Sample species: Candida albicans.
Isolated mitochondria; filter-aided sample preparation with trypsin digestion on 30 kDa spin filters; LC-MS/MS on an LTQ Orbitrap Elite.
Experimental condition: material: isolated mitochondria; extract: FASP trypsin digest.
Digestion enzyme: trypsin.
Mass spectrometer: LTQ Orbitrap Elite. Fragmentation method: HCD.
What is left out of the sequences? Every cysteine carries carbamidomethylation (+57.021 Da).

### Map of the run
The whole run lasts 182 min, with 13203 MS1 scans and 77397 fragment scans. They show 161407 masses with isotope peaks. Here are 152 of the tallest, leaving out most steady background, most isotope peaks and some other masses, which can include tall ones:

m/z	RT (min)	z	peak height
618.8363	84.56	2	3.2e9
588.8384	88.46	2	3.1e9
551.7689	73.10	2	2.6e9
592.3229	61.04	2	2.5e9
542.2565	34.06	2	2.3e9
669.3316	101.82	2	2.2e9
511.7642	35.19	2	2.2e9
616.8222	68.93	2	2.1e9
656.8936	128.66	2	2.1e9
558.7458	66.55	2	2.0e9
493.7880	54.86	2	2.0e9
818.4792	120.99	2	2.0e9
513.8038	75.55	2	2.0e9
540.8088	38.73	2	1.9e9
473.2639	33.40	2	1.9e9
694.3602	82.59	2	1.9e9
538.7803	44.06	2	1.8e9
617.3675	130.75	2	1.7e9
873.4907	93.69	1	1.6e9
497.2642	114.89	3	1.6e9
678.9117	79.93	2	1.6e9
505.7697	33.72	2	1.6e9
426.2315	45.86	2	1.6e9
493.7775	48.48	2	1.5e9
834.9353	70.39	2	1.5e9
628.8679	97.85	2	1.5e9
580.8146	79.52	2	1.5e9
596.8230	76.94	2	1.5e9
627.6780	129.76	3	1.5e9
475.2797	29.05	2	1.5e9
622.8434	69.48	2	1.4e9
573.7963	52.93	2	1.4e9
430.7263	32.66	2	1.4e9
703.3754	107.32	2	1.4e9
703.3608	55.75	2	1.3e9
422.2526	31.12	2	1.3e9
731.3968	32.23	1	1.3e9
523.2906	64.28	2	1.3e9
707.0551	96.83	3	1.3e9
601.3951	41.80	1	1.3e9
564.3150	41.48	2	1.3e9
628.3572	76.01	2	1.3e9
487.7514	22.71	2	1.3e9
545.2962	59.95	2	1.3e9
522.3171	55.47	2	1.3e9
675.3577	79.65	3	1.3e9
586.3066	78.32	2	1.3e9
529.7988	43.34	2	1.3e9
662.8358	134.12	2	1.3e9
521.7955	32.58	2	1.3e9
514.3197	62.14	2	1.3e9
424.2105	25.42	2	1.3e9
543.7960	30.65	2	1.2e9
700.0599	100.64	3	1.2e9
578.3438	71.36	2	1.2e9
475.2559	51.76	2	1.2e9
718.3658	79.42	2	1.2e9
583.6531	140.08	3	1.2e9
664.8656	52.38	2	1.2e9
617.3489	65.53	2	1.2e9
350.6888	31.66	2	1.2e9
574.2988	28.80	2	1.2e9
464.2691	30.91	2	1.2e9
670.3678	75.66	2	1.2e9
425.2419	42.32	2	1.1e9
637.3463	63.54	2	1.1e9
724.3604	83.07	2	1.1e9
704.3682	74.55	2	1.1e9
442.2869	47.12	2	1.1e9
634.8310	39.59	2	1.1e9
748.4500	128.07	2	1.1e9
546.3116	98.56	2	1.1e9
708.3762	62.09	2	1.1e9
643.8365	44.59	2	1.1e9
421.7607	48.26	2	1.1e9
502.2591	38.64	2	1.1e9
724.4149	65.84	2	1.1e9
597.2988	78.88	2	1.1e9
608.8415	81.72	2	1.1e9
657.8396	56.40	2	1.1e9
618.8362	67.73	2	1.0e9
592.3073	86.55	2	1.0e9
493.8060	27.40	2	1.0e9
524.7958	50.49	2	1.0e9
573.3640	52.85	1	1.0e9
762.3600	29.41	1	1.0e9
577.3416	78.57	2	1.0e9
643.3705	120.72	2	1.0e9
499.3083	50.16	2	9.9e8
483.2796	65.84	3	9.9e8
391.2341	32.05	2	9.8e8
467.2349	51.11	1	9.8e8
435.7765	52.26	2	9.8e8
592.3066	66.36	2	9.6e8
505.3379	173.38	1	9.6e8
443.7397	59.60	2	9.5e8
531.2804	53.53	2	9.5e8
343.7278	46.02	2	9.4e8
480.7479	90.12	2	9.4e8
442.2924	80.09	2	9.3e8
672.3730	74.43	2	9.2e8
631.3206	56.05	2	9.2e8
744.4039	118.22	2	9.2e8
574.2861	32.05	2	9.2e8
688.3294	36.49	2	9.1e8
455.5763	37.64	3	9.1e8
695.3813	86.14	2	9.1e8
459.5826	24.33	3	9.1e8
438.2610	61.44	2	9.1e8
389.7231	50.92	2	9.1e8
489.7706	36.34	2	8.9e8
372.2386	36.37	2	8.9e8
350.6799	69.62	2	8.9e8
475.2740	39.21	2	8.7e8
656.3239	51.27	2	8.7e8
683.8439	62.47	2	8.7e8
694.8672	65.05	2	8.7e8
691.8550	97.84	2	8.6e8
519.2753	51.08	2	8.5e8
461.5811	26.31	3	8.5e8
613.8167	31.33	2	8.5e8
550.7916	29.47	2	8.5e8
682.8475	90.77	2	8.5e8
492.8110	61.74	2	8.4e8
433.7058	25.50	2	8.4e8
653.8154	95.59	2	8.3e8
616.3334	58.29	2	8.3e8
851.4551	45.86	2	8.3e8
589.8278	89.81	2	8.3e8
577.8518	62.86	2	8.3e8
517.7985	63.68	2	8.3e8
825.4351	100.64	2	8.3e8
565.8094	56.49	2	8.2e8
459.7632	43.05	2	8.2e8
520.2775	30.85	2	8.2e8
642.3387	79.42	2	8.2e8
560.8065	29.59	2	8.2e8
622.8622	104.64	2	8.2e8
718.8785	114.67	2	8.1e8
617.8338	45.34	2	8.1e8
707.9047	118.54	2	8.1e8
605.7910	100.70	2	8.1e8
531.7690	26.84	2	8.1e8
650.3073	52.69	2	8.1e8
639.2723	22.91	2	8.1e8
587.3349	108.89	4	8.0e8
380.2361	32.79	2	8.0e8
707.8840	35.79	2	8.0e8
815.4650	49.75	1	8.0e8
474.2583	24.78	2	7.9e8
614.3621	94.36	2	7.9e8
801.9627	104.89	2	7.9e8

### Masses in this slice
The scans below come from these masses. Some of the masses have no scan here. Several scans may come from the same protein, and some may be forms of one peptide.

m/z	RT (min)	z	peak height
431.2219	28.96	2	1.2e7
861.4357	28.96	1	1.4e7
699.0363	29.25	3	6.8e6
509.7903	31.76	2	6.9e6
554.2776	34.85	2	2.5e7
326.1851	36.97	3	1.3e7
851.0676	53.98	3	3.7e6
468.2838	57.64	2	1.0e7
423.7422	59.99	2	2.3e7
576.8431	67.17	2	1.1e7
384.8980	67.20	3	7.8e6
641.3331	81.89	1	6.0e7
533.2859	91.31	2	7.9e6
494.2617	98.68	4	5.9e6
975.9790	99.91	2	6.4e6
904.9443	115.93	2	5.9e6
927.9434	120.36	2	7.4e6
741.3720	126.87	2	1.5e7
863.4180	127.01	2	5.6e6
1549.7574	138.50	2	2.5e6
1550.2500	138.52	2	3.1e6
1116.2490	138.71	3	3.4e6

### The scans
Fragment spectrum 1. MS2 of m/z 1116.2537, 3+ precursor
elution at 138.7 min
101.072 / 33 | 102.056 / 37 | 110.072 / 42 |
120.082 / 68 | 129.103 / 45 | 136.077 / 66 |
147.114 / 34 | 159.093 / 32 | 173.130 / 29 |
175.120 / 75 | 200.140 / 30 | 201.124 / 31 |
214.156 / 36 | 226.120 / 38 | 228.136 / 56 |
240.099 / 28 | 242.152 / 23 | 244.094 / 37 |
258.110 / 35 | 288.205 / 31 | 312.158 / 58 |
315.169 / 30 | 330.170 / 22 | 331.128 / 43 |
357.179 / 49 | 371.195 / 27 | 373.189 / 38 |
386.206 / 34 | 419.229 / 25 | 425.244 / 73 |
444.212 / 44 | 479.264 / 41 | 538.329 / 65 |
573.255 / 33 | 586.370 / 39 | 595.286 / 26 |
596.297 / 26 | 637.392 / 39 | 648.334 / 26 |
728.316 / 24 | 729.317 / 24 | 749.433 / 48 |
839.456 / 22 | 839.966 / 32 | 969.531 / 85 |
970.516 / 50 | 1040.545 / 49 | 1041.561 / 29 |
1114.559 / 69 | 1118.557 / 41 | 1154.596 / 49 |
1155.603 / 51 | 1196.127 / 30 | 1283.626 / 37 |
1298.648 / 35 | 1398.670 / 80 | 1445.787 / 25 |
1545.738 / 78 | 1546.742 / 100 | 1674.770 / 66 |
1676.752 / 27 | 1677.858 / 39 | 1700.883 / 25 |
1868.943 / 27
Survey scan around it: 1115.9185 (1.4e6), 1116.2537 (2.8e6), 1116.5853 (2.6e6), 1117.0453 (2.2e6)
ID: unknown

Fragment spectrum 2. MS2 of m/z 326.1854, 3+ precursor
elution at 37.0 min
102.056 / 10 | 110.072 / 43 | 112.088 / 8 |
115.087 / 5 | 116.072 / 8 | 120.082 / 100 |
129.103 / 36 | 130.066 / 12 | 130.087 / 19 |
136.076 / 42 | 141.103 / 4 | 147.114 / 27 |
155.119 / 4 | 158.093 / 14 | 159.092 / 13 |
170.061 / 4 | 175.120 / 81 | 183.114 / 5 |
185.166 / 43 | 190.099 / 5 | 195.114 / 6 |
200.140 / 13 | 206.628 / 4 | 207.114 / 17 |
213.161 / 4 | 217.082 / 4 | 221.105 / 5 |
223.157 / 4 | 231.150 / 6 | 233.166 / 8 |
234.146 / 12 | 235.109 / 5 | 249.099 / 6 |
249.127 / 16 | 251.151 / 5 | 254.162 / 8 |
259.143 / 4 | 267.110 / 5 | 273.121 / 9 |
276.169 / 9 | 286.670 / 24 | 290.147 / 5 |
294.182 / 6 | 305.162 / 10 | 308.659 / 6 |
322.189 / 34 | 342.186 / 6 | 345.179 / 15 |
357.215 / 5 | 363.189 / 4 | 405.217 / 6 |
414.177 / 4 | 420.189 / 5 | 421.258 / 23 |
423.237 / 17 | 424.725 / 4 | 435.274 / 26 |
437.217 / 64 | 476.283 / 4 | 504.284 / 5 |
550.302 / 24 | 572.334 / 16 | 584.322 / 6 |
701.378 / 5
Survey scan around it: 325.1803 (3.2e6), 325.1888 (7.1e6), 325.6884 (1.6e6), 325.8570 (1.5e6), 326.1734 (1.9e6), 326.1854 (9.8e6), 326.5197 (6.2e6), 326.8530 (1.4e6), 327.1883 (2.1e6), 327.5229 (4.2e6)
ID: KFEHLFR
Estimated confidence: almost certain
Fragment ions: 102.06 [Imm-E], 110.07 [Imm-H], 112.09 [Imm-R-NH3], 120.08 [Imm-F], 158.09 [y1-NH3], 175.12 [y1], 259.14 [b2-NH3], 276.17 [b2], 286.67 [y4²⁺], 305.16 [y2-NH3], 322.19 [y2], 342.19 [y5-H2O²⁺], 405.22 [b3], 414.18 [internal-FEH], 424.73 [y6²⁺], 435.27 [y3], 572.33 [y4], 701.38 [y5]

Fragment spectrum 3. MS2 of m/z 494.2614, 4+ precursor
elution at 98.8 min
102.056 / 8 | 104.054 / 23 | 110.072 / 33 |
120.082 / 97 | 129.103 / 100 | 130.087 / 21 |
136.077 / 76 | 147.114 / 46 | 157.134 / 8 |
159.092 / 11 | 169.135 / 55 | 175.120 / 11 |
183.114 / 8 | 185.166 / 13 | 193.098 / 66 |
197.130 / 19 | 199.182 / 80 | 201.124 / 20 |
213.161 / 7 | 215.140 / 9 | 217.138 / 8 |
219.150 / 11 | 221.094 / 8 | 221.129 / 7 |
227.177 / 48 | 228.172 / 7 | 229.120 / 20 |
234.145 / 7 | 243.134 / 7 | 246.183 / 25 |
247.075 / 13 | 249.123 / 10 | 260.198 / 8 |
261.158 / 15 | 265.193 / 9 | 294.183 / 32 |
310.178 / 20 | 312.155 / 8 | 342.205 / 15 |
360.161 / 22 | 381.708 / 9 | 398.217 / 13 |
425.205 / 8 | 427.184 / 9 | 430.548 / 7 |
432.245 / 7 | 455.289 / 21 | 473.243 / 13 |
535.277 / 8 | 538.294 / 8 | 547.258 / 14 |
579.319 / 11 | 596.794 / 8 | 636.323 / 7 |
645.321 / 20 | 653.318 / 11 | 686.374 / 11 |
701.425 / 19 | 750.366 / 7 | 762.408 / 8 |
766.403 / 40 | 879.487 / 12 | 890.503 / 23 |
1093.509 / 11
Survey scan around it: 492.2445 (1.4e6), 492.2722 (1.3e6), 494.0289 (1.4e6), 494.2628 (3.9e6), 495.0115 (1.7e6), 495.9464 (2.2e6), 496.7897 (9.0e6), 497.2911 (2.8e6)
ID: LLIDMVPVDDLNTHHNK
Estimated confidence: almost certain
Fragment ions: 104.05 [Imm-M], 110.07 [Imm-H], 129.10 [y1-H2O], 130.09 [y1-NH3], 147.11 [y1], 199.18 [a2], 227.18 [b2], 261.16 [y2], 312.16 [internal-PVD], 342.21 [internal-LID], 360.16 [internal-IDM], 398.22 [y3], 427.18 [internal-PVDD], 430.55 [y11³⁺], 455.29 [b4], 473.24 [internal-LIDM], 535.28 [y4], 547.26 [y9²⁺], 596.79 [y10²⁺], 636.32 [y5], 645.32 [y11²⁺], 750.37 [y6], 1093.51 [y9]

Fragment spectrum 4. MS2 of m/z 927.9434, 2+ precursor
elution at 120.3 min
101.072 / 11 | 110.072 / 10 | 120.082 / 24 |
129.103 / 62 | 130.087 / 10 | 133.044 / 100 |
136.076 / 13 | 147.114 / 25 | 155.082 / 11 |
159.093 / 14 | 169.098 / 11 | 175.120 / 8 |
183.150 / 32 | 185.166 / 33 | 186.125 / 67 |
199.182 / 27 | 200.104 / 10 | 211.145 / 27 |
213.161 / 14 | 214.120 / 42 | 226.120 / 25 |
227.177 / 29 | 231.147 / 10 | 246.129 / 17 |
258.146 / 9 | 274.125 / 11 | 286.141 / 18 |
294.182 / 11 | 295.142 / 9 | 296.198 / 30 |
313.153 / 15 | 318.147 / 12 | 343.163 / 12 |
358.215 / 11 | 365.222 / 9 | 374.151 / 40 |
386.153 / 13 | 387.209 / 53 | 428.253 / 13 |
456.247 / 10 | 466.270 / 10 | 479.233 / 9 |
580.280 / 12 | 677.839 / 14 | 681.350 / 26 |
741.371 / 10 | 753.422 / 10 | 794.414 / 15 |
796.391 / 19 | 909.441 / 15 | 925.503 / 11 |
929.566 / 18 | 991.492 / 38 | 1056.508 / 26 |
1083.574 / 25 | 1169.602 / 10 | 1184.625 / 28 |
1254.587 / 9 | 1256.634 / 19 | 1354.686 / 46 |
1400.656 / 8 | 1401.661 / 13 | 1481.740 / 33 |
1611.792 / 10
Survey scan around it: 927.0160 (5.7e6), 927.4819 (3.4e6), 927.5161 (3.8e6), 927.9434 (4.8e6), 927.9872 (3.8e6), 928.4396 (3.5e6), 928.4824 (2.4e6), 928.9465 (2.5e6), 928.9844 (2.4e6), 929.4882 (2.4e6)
ID: NVCPQSIFDLTTSNMK
Estimated confidence: almost certain
Fragment ions: 101.07 [Imm-Q], 120.08 [Imm-F], 129.10 [y1-H2O], 130.09 [y1-NH3], 133.04 [Imm-C(cam)], 147.11 [y1], 186.13 [a2], 214.12 [b2], 295.14 [internal-PQS-H2O], 313.15 [internal-PQS], 374.15 [b3], 386.15 [internal-CPQ], 479.23 [y4], 580.28 [y5], 741.37 [y13²⁺], 794.41 [y7], 909.44 [y8], 1056.51 [y9], 1169.60 [y10], 1256.63 [y11], 1481.74 [y13]

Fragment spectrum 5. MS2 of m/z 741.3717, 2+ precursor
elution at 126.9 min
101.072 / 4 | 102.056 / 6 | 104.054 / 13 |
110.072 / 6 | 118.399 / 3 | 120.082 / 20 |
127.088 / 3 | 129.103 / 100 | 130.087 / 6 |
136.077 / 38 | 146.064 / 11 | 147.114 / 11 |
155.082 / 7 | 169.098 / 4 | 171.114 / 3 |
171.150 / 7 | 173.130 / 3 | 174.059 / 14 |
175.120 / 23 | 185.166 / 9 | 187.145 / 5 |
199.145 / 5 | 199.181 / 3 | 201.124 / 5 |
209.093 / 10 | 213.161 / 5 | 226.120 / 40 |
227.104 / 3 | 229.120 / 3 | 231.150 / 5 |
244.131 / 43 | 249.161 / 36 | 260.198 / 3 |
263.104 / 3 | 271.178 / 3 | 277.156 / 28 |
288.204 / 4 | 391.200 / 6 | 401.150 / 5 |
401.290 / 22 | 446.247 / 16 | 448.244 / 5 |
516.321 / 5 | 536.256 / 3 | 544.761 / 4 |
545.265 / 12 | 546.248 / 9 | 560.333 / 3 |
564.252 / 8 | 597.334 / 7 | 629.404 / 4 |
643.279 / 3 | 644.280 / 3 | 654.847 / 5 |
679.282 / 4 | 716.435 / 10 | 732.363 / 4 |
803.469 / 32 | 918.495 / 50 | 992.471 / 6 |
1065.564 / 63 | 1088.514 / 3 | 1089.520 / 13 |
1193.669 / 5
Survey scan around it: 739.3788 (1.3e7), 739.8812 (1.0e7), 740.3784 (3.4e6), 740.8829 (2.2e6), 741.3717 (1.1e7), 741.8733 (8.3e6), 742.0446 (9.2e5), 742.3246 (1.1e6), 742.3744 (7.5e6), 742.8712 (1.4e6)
ID: [Acetyl]-MDKFDSSLDLIR
Estimated confidence: almost certain
Fragment ions: 104.05 [Imm-M], 120.08 [Imm-F], 146.06 [a1], 174.06 [b1], 175.12 [y1], 271.18 [y2-NH3], 288.20 [y2], 391.20 [internal-DKF], 401.29 [y3], 516.32 [y4], 536.26 [a4], 564.25 [b4], 597.33 [y10²⁺], 629.40 [y5], 654.85 [y11²⁺], 679.28 [b5], 716.44 [y6], 732.36 [precursor-H2O²⁺], 803.47 [y7], 918.50 [y8], 1065.56 [y9], 1193.67 [y10]

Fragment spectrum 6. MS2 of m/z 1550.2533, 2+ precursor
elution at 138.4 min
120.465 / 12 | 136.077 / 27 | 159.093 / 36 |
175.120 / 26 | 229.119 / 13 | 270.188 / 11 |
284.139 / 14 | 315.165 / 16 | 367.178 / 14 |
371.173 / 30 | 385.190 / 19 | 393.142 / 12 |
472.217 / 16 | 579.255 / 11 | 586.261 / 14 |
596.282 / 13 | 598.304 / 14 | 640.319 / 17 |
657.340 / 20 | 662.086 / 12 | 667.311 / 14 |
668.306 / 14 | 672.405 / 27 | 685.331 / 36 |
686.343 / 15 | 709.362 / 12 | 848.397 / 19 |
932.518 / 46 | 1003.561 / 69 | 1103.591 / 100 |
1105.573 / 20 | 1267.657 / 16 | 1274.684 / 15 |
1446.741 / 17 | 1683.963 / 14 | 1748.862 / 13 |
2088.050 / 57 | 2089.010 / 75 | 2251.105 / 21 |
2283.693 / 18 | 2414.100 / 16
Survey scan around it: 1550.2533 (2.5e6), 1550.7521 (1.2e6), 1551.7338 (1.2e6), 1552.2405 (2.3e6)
ID: SPWTNVYYPELSSQDVNDAPYPSSILR isolated at M+1
Estimated confidence: highly likely
Fragment ions: 136.08 [Imm-Y], 159.09 [Imm-W], 175.12 [y1], 284.14 [internal-PW], 315.17 [internal-TNV], 367.18 [internal-PWT-H2O], 371.17 [b3], 385.19 [internal-PWT], 472.22 [b4], 586.26 [b5], 598.30 [internal-PWTNV], 657.34 [a6], 667.31 [b6-H2O], 668.31 [b6-NH3], 672.41 [y6], 685.33 [b6], 848.40 [b7], 932.52 [y8], 1003.56 [y9], 1446.74 [y13], 1748.86 [y16], 2088.05 [y19], 2251.11 [y20]

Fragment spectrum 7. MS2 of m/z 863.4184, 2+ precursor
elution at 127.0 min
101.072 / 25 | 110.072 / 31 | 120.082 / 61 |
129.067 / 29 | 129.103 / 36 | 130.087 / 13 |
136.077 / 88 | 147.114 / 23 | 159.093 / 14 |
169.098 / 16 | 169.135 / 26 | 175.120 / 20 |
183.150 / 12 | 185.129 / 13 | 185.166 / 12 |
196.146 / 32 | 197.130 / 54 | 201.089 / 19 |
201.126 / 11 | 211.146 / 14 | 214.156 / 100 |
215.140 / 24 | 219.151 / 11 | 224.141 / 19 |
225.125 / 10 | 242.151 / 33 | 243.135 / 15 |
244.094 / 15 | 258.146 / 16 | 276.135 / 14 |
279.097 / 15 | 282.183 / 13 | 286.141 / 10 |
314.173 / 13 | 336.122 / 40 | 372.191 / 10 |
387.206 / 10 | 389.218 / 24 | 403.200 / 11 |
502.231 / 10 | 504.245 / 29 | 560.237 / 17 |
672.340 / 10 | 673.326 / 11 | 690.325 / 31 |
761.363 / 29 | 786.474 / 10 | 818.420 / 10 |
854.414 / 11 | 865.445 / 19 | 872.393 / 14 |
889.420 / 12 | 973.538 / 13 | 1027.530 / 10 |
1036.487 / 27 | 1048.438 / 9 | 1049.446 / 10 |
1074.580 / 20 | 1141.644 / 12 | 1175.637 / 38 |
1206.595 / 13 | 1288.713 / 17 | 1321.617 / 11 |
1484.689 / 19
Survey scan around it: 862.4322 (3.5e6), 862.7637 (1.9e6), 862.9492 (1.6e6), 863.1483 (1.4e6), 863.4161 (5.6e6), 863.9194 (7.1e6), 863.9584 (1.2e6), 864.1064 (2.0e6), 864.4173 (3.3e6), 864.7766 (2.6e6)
ID: QIYDGLFQAWDNQK
Estimated confidence: almost certain
Fragment ions: 101.07 [a1], 120.08 [Imm-F], 129.10 [y1-H2O], 130.09 [y1-NH3], 136.08 [Imm-Y], 147.11 [y1], 159.09 [Imm-W], 214.16 [a2], 224.14 [b2-H2O], 225.13 [b2-NH3], 242.15 [b2], 258.15 [y2-NH3], 276.14 [internal-FQ], 279.10 [internal-YD], 286.14 [internal-DGL], 336.12 [internal-YDG], 372.19 [y3-NH3], 387.21 [b3-H2O], 389.22 [y3], 502.23 [b4-H2O], 504.25 [y4], 560.24 [b5-NH3], 672.34 [b6-H2O], 673.33 [b6-NH3], 690.33 [y5], 761.36 [y6], 854.41 [precursor-H2O²⁺], 872.39 [y7-NH3], 889.42 [y7], 1036.49 [y8], 1206.60 [y10], 1321.62 [y11], 1484.69 [y12]

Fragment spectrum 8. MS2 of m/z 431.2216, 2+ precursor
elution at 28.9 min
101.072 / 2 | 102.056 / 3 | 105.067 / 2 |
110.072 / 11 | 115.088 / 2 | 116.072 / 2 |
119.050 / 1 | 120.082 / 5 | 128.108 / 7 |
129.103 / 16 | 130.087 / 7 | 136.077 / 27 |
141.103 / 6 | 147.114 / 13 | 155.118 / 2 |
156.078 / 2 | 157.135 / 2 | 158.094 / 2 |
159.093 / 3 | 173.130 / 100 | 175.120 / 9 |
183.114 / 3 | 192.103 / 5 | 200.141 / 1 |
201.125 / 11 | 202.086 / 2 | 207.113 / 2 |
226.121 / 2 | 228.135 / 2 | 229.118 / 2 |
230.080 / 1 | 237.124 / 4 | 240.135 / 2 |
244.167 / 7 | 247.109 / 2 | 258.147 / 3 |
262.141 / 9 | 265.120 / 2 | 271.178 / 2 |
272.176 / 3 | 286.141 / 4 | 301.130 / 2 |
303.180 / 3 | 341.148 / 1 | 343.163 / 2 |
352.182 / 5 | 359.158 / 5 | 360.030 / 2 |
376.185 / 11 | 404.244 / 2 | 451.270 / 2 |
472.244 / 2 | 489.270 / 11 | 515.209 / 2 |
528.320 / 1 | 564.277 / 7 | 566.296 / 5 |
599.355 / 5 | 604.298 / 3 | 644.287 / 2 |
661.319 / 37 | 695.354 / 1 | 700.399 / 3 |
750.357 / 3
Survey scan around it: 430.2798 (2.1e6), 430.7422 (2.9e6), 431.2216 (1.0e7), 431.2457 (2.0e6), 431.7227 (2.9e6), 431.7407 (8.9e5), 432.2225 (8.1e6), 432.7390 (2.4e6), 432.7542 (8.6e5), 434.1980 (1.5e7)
ID: SIGDINDK
Estimated confidence: almost certain
Fragment ions: 129.10 [y1-H2O], 130.09 [y1-NH3], 147.11 [y1], 173.13 [a2], 183.11 [b2-H2O], 200.14 [internal-IN-CO], 201.13 [b2], 228.14 [internal-IN], 229.12 [internal-DI], 230.08 [internal-ND], 240.14 [b3-H2O], 258.15 [b3], 262.14 [y2], 286.14 [internal-IGD], 343.16 [internal-DIN], 359.16 [y3-NH3], 376.19 [y3], 472.24 [y4-NH3], 489.27 [y4], 604.30 [y5], 644.29 [y6-NH3], 661.32 [y6]

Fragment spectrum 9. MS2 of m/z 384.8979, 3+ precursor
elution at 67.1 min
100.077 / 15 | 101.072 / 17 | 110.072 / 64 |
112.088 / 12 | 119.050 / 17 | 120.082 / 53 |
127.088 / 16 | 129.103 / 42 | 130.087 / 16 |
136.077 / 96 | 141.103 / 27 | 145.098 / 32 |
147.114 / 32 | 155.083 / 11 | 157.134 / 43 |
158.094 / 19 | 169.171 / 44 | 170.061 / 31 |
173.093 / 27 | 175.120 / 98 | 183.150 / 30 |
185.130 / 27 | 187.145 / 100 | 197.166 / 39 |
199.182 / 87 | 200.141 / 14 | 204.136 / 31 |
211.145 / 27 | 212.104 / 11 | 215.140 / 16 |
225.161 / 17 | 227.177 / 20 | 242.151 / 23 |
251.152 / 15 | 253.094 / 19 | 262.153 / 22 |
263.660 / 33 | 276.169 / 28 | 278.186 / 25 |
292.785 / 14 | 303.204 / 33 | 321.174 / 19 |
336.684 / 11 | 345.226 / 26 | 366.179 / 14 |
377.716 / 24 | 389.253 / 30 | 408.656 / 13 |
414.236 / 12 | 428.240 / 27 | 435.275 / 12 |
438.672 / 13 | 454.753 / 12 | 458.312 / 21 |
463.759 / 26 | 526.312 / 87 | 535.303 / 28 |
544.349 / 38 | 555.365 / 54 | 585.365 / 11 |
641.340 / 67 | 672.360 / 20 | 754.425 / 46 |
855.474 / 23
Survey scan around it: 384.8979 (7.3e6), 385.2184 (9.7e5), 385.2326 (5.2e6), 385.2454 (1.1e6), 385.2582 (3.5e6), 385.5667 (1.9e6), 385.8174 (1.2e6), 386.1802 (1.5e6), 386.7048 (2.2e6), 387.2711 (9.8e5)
ID: LLATLDHLTR
Estimated confidence: almost certain
Fragment ions: 110.07 [Imm-H], 112.09 [Imm-R-NH3], 158.09 [y1-NH3], 175.12 [y1], 199.18 [a2], 227.18 [b2], 263.66 [y4²⁺], 276.17 [y2], 321.17 [y5²⁺], 366.18 [internal-LDH], 377.72 [y6²⁺], 389.25 [y3], 428.24 [y7²⁺], 454.75 [y8-H2O²⁺], 463.76 [y8²⁺], 526.31 [y4], 641.34 [y5], 754.43 [y6], 855.47 [y7]

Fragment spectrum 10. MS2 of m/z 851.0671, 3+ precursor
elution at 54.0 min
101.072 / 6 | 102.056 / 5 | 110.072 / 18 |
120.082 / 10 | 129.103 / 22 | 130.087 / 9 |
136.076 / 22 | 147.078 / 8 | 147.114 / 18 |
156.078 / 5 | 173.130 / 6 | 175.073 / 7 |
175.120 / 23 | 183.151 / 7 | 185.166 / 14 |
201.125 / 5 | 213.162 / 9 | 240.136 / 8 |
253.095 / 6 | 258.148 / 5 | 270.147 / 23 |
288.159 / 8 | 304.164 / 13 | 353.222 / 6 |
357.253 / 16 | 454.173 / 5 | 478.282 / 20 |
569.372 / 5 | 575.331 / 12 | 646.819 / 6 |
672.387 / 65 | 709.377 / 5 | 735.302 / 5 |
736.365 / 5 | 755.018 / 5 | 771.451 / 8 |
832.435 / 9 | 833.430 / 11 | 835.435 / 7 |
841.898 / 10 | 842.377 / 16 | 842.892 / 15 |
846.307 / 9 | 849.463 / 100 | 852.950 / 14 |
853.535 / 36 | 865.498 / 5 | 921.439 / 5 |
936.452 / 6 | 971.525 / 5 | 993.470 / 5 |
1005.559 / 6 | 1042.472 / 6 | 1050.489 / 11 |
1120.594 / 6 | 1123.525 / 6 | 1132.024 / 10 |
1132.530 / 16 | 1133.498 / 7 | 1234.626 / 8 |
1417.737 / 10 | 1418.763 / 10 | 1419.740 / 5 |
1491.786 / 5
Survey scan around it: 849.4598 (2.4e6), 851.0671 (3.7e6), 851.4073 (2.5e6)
ID: SSIYNDSNHDPTTFENKNEPIK isolated at M+1
Estimated confidence: highly likely
Fragment ions: 102.06 [Imm-E], 110.07 [Imm-H], 120.08 [Imm-F], 129.10 [y1-H2O], 130.09 [y1-NH3], 136.08 [Imm-Y], 147.08 [a2], 147.11 [y1], 175.07 [b2], 270.15 [b3-H2O], 288.16 [b3], 357.25 [y3], 454.17 [internal-DSNH], 709.38 [y12²⁺], 755.02 [y19³⁺], 971.53 [y8], 993.47 [y17²⁺], 1050.49 [y18²⁺], 1123.53 [y19-NH3²⁺], 1132.02 [y19²⁺], 1132.53 [y19²⁺ isotope], 1417.74 [y12]

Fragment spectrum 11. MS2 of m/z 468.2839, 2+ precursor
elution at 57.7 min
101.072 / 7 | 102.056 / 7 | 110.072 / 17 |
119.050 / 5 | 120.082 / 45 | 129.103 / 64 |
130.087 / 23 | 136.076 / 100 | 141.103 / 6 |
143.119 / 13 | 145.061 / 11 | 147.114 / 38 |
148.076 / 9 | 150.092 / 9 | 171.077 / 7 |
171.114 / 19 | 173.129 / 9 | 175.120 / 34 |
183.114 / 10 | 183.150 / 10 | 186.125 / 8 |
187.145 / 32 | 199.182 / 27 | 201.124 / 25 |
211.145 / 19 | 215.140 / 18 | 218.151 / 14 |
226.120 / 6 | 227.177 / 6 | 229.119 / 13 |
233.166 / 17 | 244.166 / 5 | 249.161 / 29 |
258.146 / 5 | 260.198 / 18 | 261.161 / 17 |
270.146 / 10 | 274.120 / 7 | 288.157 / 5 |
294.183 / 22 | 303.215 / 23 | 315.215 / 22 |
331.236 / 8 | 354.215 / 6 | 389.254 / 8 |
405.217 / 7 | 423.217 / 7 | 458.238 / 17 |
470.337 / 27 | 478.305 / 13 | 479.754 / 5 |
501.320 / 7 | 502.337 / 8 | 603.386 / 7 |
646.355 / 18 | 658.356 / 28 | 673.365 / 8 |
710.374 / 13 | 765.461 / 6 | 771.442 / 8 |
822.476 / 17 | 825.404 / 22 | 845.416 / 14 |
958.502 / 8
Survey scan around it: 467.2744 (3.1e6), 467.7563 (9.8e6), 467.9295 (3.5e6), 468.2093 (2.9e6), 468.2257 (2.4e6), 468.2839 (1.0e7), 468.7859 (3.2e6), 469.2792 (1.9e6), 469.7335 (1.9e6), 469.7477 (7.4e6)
ID: LGSTVFIAK
Estimated confidence: almost certain
Fragment ions: 120.08 [Imm-F], 129.10 [y1-H2O], 130.09 [y1-NH3], 143.12 [a2], 147.11 [y1], 171.11 [b2], 201.12 [y2-NH3], 218.15 [y2], 258.15 [b3], 270.15 [internal-STV-H2O], 288.16 [internal-STV], 331.24 [y3], 478.31 [y4], 765.46 [y7], 771.44 [b8-H2O], 822.48 [y8]

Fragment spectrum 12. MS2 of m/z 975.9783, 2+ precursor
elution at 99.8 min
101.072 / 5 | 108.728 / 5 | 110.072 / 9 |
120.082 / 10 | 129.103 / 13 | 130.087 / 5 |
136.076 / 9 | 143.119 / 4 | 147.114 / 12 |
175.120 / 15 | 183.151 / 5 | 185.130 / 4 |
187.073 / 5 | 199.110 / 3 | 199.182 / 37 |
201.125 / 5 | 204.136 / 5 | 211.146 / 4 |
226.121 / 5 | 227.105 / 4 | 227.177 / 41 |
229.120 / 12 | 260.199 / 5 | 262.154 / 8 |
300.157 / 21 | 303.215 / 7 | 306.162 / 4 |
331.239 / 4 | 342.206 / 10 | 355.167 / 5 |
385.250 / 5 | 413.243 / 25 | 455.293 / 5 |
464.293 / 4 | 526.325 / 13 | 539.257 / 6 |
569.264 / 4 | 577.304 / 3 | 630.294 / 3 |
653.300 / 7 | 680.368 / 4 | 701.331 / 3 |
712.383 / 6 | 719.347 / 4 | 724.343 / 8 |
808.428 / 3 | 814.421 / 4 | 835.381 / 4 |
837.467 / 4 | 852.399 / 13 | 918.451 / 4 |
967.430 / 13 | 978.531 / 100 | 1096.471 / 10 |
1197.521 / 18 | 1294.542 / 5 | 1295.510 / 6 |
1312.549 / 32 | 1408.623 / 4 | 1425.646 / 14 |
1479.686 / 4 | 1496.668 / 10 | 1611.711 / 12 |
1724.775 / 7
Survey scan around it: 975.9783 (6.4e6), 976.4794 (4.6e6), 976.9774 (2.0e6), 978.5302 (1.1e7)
ID: ILLDALDTEDQANNYSR
Estimated confidence: almost certain
Fragment ions: 101.07 [Imm-Q], 136.08 [Imm-Y], 175.12 [y1], 185.13 [internal-AL], 187.07 [internal-DA], 199.18 [a2], 201.13 [internal-LD-CO], 227.18 [b2], 229.12 [internal-LD], 262.15 [y2], 300.16 [internal-LDA], 342.21 [internal-LLD], 413.24 [internal-LLDA], 455.29 [b4], 526.33 [b5], 539.26 [y4], 653.30 [y5], 724.34 [y6], 835.38 [y7-NH3], 837.47 [b8-H2O], 852.40 [y7], 967.43 [y8], 1096.47 [y9], 1197.52 [y10], 1294.54 [y11-H2O], 1295.51 [y11-NH3], 1312.55 [y11], 1408.62 [y12-NH3], 1425.65 [y12], 1496.67 [y13], 1611.71 [y14], 1724.78 [y15]

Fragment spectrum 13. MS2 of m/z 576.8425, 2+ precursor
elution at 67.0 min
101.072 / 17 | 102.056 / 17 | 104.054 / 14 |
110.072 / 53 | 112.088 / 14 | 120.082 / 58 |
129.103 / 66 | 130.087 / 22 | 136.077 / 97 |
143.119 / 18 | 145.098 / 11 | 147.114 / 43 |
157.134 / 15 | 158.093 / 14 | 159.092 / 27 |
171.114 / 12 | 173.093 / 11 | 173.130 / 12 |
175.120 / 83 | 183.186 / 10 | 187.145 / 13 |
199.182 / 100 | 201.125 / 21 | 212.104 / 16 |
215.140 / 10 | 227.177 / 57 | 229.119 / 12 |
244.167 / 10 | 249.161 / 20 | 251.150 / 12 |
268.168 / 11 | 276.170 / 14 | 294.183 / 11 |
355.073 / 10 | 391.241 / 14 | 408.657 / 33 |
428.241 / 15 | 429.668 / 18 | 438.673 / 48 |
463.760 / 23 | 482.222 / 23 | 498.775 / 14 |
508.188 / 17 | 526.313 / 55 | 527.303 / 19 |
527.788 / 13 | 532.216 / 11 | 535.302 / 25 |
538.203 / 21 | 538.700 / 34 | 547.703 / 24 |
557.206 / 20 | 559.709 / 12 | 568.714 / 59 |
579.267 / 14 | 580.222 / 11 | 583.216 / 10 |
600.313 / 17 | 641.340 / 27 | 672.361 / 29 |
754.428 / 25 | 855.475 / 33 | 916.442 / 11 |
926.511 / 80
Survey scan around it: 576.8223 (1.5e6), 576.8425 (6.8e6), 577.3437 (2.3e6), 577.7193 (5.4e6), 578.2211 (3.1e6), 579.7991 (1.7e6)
Same neutral mass as scan 9, in a different charge state and at about the same time. The peaks in common include scan 9's y1, y2, y4, y5, y6, y7, y7²⁺ and y8²⁺.
ID: LLATLDHLTR
Estimated confidence: almost certain
Fragment ions: 110.07 [Imm-H], 112.09 [Imm-R-NH3], 158.09 [y1-NH3], 175.12 [y1], 199.18 [a2], 227.18 [b2], 276.17 [y2], 428.24 [y7²⁺], 463.76 [y8²⁺], 526.31 [y4], 641.34 [y5], 754.43 [y6], 855.48 [y7], 926.51 [y8]

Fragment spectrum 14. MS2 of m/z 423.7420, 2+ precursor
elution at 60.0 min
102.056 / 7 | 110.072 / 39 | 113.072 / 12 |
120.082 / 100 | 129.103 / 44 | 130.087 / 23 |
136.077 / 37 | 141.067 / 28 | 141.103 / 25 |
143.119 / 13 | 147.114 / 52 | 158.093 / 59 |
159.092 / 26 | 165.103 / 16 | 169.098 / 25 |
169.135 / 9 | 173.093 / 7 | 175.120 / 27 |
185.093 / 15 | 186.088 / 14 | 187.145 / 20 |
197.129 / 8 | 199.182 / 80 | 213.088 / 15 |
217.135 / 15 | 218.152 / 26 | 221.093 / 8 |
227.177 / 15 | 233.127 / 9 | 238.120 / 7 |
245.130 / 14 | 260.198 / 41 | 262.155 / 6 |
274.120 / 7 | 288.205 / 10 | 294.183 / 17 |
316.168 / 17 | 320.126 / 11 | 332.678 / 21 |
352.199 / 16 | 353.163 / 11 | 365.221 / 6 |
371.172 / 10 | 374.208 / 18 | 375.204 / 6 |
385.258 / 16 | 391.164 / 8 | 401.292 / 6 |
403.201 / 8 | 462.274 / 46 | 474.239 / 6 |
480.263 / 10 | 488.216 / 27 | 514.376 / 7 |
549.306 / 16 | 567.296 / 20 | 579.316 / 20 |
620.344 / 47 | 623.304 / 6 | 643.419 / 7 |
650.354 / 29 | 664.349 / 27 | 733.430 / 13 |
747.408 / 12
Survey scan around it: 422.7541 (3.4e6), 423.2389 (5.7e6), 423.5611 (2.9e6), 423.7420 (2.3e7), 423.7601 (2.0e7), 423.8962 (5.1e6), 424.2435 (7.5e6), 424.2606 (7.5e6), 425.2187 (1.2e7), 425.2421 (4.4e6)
ID: VPAFGDIK
Estimated confidence: almost certain
Fragment ions: 120.08 [Imm-F], 129.10 [y1-H2O], 130.09 [y1-NH3], 147.11 [y1], 169.14 [a2], 197.13 [b2], 260.20 [y2], 316.17 [internal-PAF], 320.13 [internal-FGD], 374.21 [y7²⁺], 391.16 [internal-AFGD], 488.22 [internal-PAFGD], 579.32 [y5], 650.35 [y6], 747.41 [y7]
Probable second peptide in the scan: IIASPFAK/2 at m/z 423.76, with 218.15 [y2], 227.18 [b2], 365.22 [y3], 462.27 [y4], 549.31 [y5], 620.34 [y6], 733.43 [y7]

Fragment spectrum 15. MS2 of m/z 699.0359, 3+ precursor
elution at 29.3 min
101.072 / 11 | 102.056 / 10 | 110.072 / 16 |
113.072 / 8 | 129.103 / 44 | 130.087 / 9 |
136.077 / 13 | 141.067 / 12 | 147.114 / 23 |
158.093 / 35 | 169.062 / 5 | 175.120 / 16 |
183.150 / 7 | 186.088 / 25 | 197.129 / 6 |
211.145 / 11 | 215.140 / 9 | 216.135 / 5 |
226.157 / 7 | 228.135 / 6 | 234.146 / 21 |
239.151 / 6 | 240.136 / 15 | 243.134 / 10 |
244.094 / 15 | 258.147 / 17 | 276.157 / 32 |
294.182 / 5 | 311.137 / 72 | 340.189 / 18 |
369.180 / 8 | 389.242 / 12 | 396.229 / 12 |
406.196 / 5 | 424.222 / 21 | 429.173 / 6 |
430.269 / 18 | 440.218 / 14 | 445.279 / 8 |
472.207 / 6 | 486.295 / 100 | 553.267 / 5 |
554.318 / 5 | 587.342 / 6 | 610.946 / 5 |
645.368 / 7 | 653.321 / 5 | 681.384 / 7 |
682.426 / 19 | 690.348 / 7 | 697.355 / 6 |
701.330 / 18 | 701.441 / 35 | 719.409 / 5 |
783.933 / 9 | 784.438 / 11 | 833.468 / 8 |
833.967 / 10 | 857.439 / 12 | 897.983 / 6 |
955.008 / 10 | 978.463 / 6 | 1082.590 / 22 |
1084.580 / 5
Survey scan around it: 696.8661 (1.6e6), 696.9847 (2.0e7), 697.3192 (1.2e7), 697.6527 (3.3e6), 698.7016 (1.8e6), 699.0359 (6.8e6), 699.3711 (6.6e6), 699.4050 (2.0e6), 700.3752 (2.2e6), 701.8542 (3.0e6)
ID: NANEVEVQKPKPDSQPVSK isolated at M+1
Estimated confidence: almost certain
Fragment ions: 101.07 [Imm-Q], 102.06 [Imm-E], 129.10 [y1-H2O], 130.09 [y1-NH3], 147.11 [y1], 158.09 [a2], 169.06 [b2-NH3], 186.09 [b2], 216.14 [y2-H2O], 234.15 [y2], 429.17 [b4], 430.27 [y4], 472.21 [internal-NEVE], 645.37 [y6], 719.41 [y13²⁺], 783.93 [y14²⁺], 784.44 [y14²⁺ isotope], 833.47 [y15²⁺], 833.97 [y15²⁺ isotope], 857.44 [y8], 897.98 [y16²⁺], 955.01 [y17²⁺], 1082.59 [y10]

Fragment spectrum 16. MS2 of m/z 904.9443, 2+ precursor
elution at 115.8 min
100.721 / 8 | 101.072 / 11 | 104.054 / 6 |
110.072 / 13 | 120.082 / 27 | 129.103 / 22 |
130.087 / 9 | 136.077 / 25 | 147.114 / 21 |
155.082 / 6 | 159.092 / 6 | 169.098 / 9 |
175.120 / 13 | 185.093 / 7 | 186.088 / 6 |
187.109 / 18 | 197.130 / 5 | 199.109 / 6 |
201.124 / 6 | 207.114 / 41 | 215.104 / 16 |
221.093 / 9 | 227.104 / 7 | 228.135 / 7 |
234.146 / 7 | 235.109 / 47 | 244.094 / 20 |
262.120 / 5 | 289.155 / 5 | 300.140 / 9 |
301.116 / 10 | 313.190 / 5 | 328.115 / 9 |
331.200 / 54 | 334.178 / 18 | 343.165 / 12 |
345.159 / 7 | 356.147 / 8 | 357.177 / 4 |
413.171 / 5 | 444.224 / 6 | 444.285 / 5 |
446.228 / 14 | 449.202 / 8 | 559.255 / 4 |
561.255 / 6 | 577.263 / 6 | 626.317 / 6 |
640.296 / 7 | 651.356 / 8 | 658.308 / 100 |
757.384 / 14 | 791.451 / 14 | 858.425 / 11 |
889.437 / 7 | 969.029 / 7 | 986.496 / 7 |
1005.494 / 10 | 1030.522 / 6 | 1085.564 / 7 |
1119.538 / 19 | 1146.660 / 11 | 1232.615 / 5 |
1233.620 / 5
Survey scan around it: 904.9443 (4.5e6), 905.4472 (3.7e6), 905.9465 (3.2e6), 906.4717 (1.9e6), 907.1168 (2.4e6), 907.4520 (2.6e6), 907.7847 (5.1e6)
ID: SFVDQINFTVPDDPSK
Estimated confidence: almost certain
Fragment ions: 101.07 [Imm-Q], 120.08 [Imm-F], 129.10 [y1-H2O], 130.09 [y1-NH3], 147.11 [y1], 185.09 [internal-PS], 187.11 [internal-VD-CO], 197.13 [internal-VP], 201.12 [internal-TV], 207.11 [a2], 215.10 [internal-VD], 228.14 [internal-IN], 234.15 [y2], 235.11 [b2], 244.09 [internal-DQ], 262.12 [internal-NF], 313.19 [y3-H2O], 328.12 [internal-PDD], 331.20 [y3], 334.18 [b3], 343.17 [internal-VDQ], 357.18 [internal-DQI], 446.23 [y4], 449.20 [b4], 559.26 [b5-H2O], 561.26 [y5], 577.26 [b5], 640.30 [y6-H2O], 658.31 [y6], 757.38 [y7], 858.43 [y8], 1005.49 [y9], 1119.54 [y10], 1232.62 [y11], 1233.62 [y11 isotope]

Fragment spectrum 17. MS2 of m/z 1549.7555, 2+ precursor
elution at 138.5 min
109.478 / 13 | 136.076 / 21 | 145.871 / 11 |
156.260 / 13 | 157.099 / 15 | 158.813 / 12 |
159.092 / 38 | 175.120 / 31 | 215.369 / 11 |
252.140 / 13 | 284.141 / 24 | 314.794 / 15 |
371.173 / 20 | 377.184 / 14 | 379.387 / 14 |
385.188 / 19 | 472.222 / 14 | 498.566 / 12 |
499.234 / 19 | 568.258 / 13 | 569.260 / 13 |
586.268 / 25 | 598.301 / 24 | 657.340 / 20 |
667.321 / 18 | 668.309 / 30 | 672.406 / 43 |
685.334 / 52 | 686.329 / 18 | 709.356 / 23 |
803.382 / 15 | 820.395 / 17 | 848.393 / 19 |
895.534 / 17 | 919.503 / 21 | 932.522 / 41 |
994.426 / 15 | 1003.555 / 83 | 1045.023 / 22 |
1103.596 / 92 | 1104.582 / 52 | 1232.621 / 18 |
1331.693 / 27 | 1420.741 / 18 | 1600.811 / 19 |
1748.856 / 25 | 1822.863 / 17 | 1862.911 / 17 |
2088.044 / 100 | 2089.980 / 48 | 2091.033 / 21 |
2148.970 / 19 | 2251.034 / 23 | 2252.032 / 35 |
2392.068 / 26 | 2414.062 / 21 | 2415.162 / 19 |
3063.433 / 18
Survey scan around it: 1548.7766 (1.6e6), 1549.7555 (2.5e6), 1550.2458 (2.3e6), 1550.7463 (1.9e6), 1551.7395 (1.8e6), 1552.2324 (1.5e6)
ID: SPWTNVYYPELSSQDVNDAPYPSSILR
Estimated confidence: almost certain
Fragment ions: 136.08 [Imm-Y], 157.10 [a2], 159.09 [Imm-W], 175.12 [y1], 284.14 [internal-PW], 371.17 [b3], 377.18 [internal-NVY], 385.19 [internal-PWT], 472.22 [b4], 499.23 [internal-PWTN], 568.26 [b5-H2O], 586.27 [b5], 598.30 [internal-PWTNV], 657.34 [a6], 667.32 [b6-H2O], 668.31 [b6-NH3], 672.41 [y6], 685.33 [b6], 848.39 [b7], 932.52 [y8], 994.43 [b8-NH3], 1003.56 [y9], 1232.62 [y11], 1331.69 [y12], 1748.86 [y16], 2088.04 [y19], 2148.97 [b19-H2O]

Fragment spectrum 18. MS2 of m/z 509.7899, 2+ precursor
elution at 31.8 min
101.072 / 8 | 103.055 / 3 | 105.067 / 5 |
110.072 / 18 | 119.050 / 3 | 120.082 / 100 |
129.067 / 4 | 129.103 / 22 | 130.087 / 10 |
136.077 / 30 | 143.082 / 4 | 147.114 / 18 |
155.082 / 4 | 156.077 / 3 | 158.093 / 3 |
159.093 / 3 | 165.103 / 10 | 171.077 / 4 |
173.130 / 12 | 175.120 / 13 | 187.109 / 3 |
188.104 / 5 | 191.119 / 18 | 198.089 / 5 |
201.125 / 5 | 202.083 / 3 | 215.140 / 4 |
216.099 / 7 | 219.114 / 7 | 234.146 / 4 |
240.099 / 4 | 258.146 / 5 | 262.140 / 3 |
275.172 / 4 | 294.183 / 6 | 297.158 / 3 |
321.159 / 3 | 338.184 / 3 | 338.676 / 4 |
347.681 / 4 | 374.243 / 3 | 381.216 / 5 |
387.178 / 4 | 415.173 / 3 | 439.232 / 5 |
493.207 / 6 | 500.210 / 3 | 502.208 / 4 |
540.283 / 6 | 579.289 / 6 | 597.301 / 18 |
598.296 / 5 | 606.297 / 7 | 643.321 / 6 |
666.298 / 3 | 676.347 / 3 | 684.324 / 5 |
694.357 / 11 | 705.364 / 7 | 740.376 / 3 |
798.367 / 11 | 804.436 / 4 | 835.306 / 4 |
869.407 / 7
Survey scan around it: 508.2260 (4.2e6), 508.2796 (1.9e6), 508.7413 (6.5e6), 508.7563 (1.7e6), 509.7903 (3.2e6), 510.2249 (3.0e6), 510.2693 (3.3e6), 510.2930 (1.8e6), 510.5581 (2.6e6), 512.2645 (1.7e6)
ID: no peptide assigned

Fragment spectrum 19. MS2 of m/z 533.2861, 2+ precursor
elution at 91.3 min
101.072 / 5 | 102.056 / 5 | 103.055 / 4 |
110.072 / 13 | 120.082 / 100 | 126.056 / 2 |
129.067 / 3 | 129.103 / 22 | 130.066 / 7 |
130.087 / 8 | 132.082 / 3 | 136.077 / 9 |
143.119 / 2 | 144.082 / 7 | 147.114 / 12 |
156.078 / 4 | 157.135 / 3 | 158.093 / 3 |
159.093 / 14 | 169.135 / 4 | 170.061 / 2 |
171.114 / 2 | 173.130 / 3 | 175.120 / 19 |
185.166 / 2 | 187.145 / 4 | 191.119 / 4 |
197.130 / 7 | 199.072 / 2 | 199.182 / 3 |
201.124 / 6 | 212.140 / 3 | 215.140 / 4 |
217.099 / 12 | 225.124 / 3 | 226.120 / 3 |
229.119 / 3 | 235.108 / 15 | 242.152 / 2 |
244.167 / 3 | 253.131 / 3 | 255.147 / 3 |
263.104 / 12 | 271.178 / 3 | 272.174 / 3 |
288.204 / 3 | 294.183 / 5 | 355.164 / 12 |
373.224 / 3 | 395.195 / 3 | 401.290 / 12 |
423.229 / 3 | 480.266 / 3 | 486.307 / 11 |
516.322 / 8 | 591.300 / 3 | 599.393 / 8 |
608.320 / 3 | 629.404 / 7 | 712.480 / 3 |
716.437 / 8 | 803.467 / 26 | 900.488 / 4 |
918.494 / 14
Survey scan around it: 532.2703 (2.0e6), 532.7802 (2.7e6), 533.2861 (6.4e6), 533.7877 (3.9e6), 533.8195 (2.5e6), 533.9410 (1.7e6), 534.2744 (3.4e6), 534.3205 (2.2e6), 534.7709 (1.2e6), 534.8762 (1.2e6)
Compared with scan 5, the neutral mass is about 416.17 Da lighter. Shared peaks include scan 5's y1, y2, y3, y4, y5, y6, y7 and y8. Shifted by that mass: that scan's b5 to 263.10 (b2 here).
ID: FDSSLDLIR
Estimated confidence: almost certain
Fragment ions: 120.08 [Imm-F], 158.09 [y1-NH3], 173.13 [internal-SL-CO], 175.12 [y1], 201.12 [internal-SL], 229.12 [internal-LD], 235.11 [a2], 263.10 [b2], 271.18 [y2-NH3], 288.20 [y2], 401.29 [y3], 516.32 [y4], 629.40 [y5], 716.44 [y6], 803.47 [y7], 900.49 [y8-H2O], 918.49 [y8]

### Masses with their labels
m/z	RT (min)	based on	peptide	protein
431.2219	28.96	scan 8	SIGDINDK	F-actin-capping protein subunit beta (Q5AMP9)
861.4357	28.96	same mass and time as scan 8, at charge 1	SIGDINDK	F-actin-capping protein subunit beta (Q5AMP9)
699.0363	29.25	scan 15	NANEVEVQKPKPDSQPVSK isolated at M+1	PAN1
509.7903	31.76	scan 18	unlabelled	-
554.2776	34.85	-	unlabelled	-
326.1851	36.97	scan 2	KFEHLFR	PAN1
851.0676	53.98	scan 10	SSIYNDSNHDPTTFENKNEPIK isolated at M+1	Triglyceride lipase (Q5AI09)
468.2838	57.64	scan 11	LGSTVFIAK	Triglyceride lipase (Q5AI09)
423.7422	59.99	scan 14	VPAFGDIK	Triglyceride lipase (Q5AI09)
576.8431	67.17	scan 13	LLATLDHLTR	PAN1
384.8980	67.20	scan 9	LLATLDHLTR	PAN1
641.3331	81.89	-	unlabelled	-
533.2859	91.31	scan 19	FDSSLDLIR	F-actin-capping protein subunit beta (Q5AMP9)
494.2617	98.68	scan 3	LLIDMVPVDDLNTHHNK	SWI1
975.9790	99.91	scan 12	ILLDALDTEDQANNYSR	PAN1
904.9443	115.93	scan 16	SFVDQINFTVPDDPSK	PAN1
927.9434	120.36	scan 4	NVCPQSIFDLTTSNMK	Triglyceride lipase (Q5AI09)
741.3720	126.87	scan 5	[Acetyl]-MDKFDSSLDLIR	F-actin-capping protein subunit beta (Q5AMP9)
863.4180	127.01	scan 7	QIYDGLFQAWDNQK	PAN1
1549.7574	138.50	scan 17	SPWTNVYYPELSSQDVNDAPYPSSILR	F-actin-capping protein subunit beta (Q5AMP9)
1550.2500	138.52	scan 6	SPWTNVYYPELSSQDVNDAPYPSSILR isolated at M+1	F-actin-capping protein subunit beta (Q5AMP9)
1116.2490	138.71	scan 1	unlabelled	-

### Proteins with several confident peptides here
- Scans 2, 7, 9, 12, 13, 15 and 16: 6 peptides of Actin cytoskeleton-regulatory complex protein PAN1 (PAN1, Q5AHB1). These scans cover residues 125-131, 210-225, 474-487, 647-663, 704-713 and 975-993 of its 1396 residues.
- Scans 4, 10, 11 and 14: 4 peptides of Triglyceride lipase (CAALFM_C103430WA, Q5AI09). These scans cover residues 95-111, 135-156 and 216-231 of its 351 residues.
- Scans 5, 6, 8, 17 and 19: 4 peptides of F-actin-capping protein subunit beta (CAALFM_C401950WA, Q5AMP9). These scans cover residues 1-12, 74-100 and 267-274 of its 291 residues.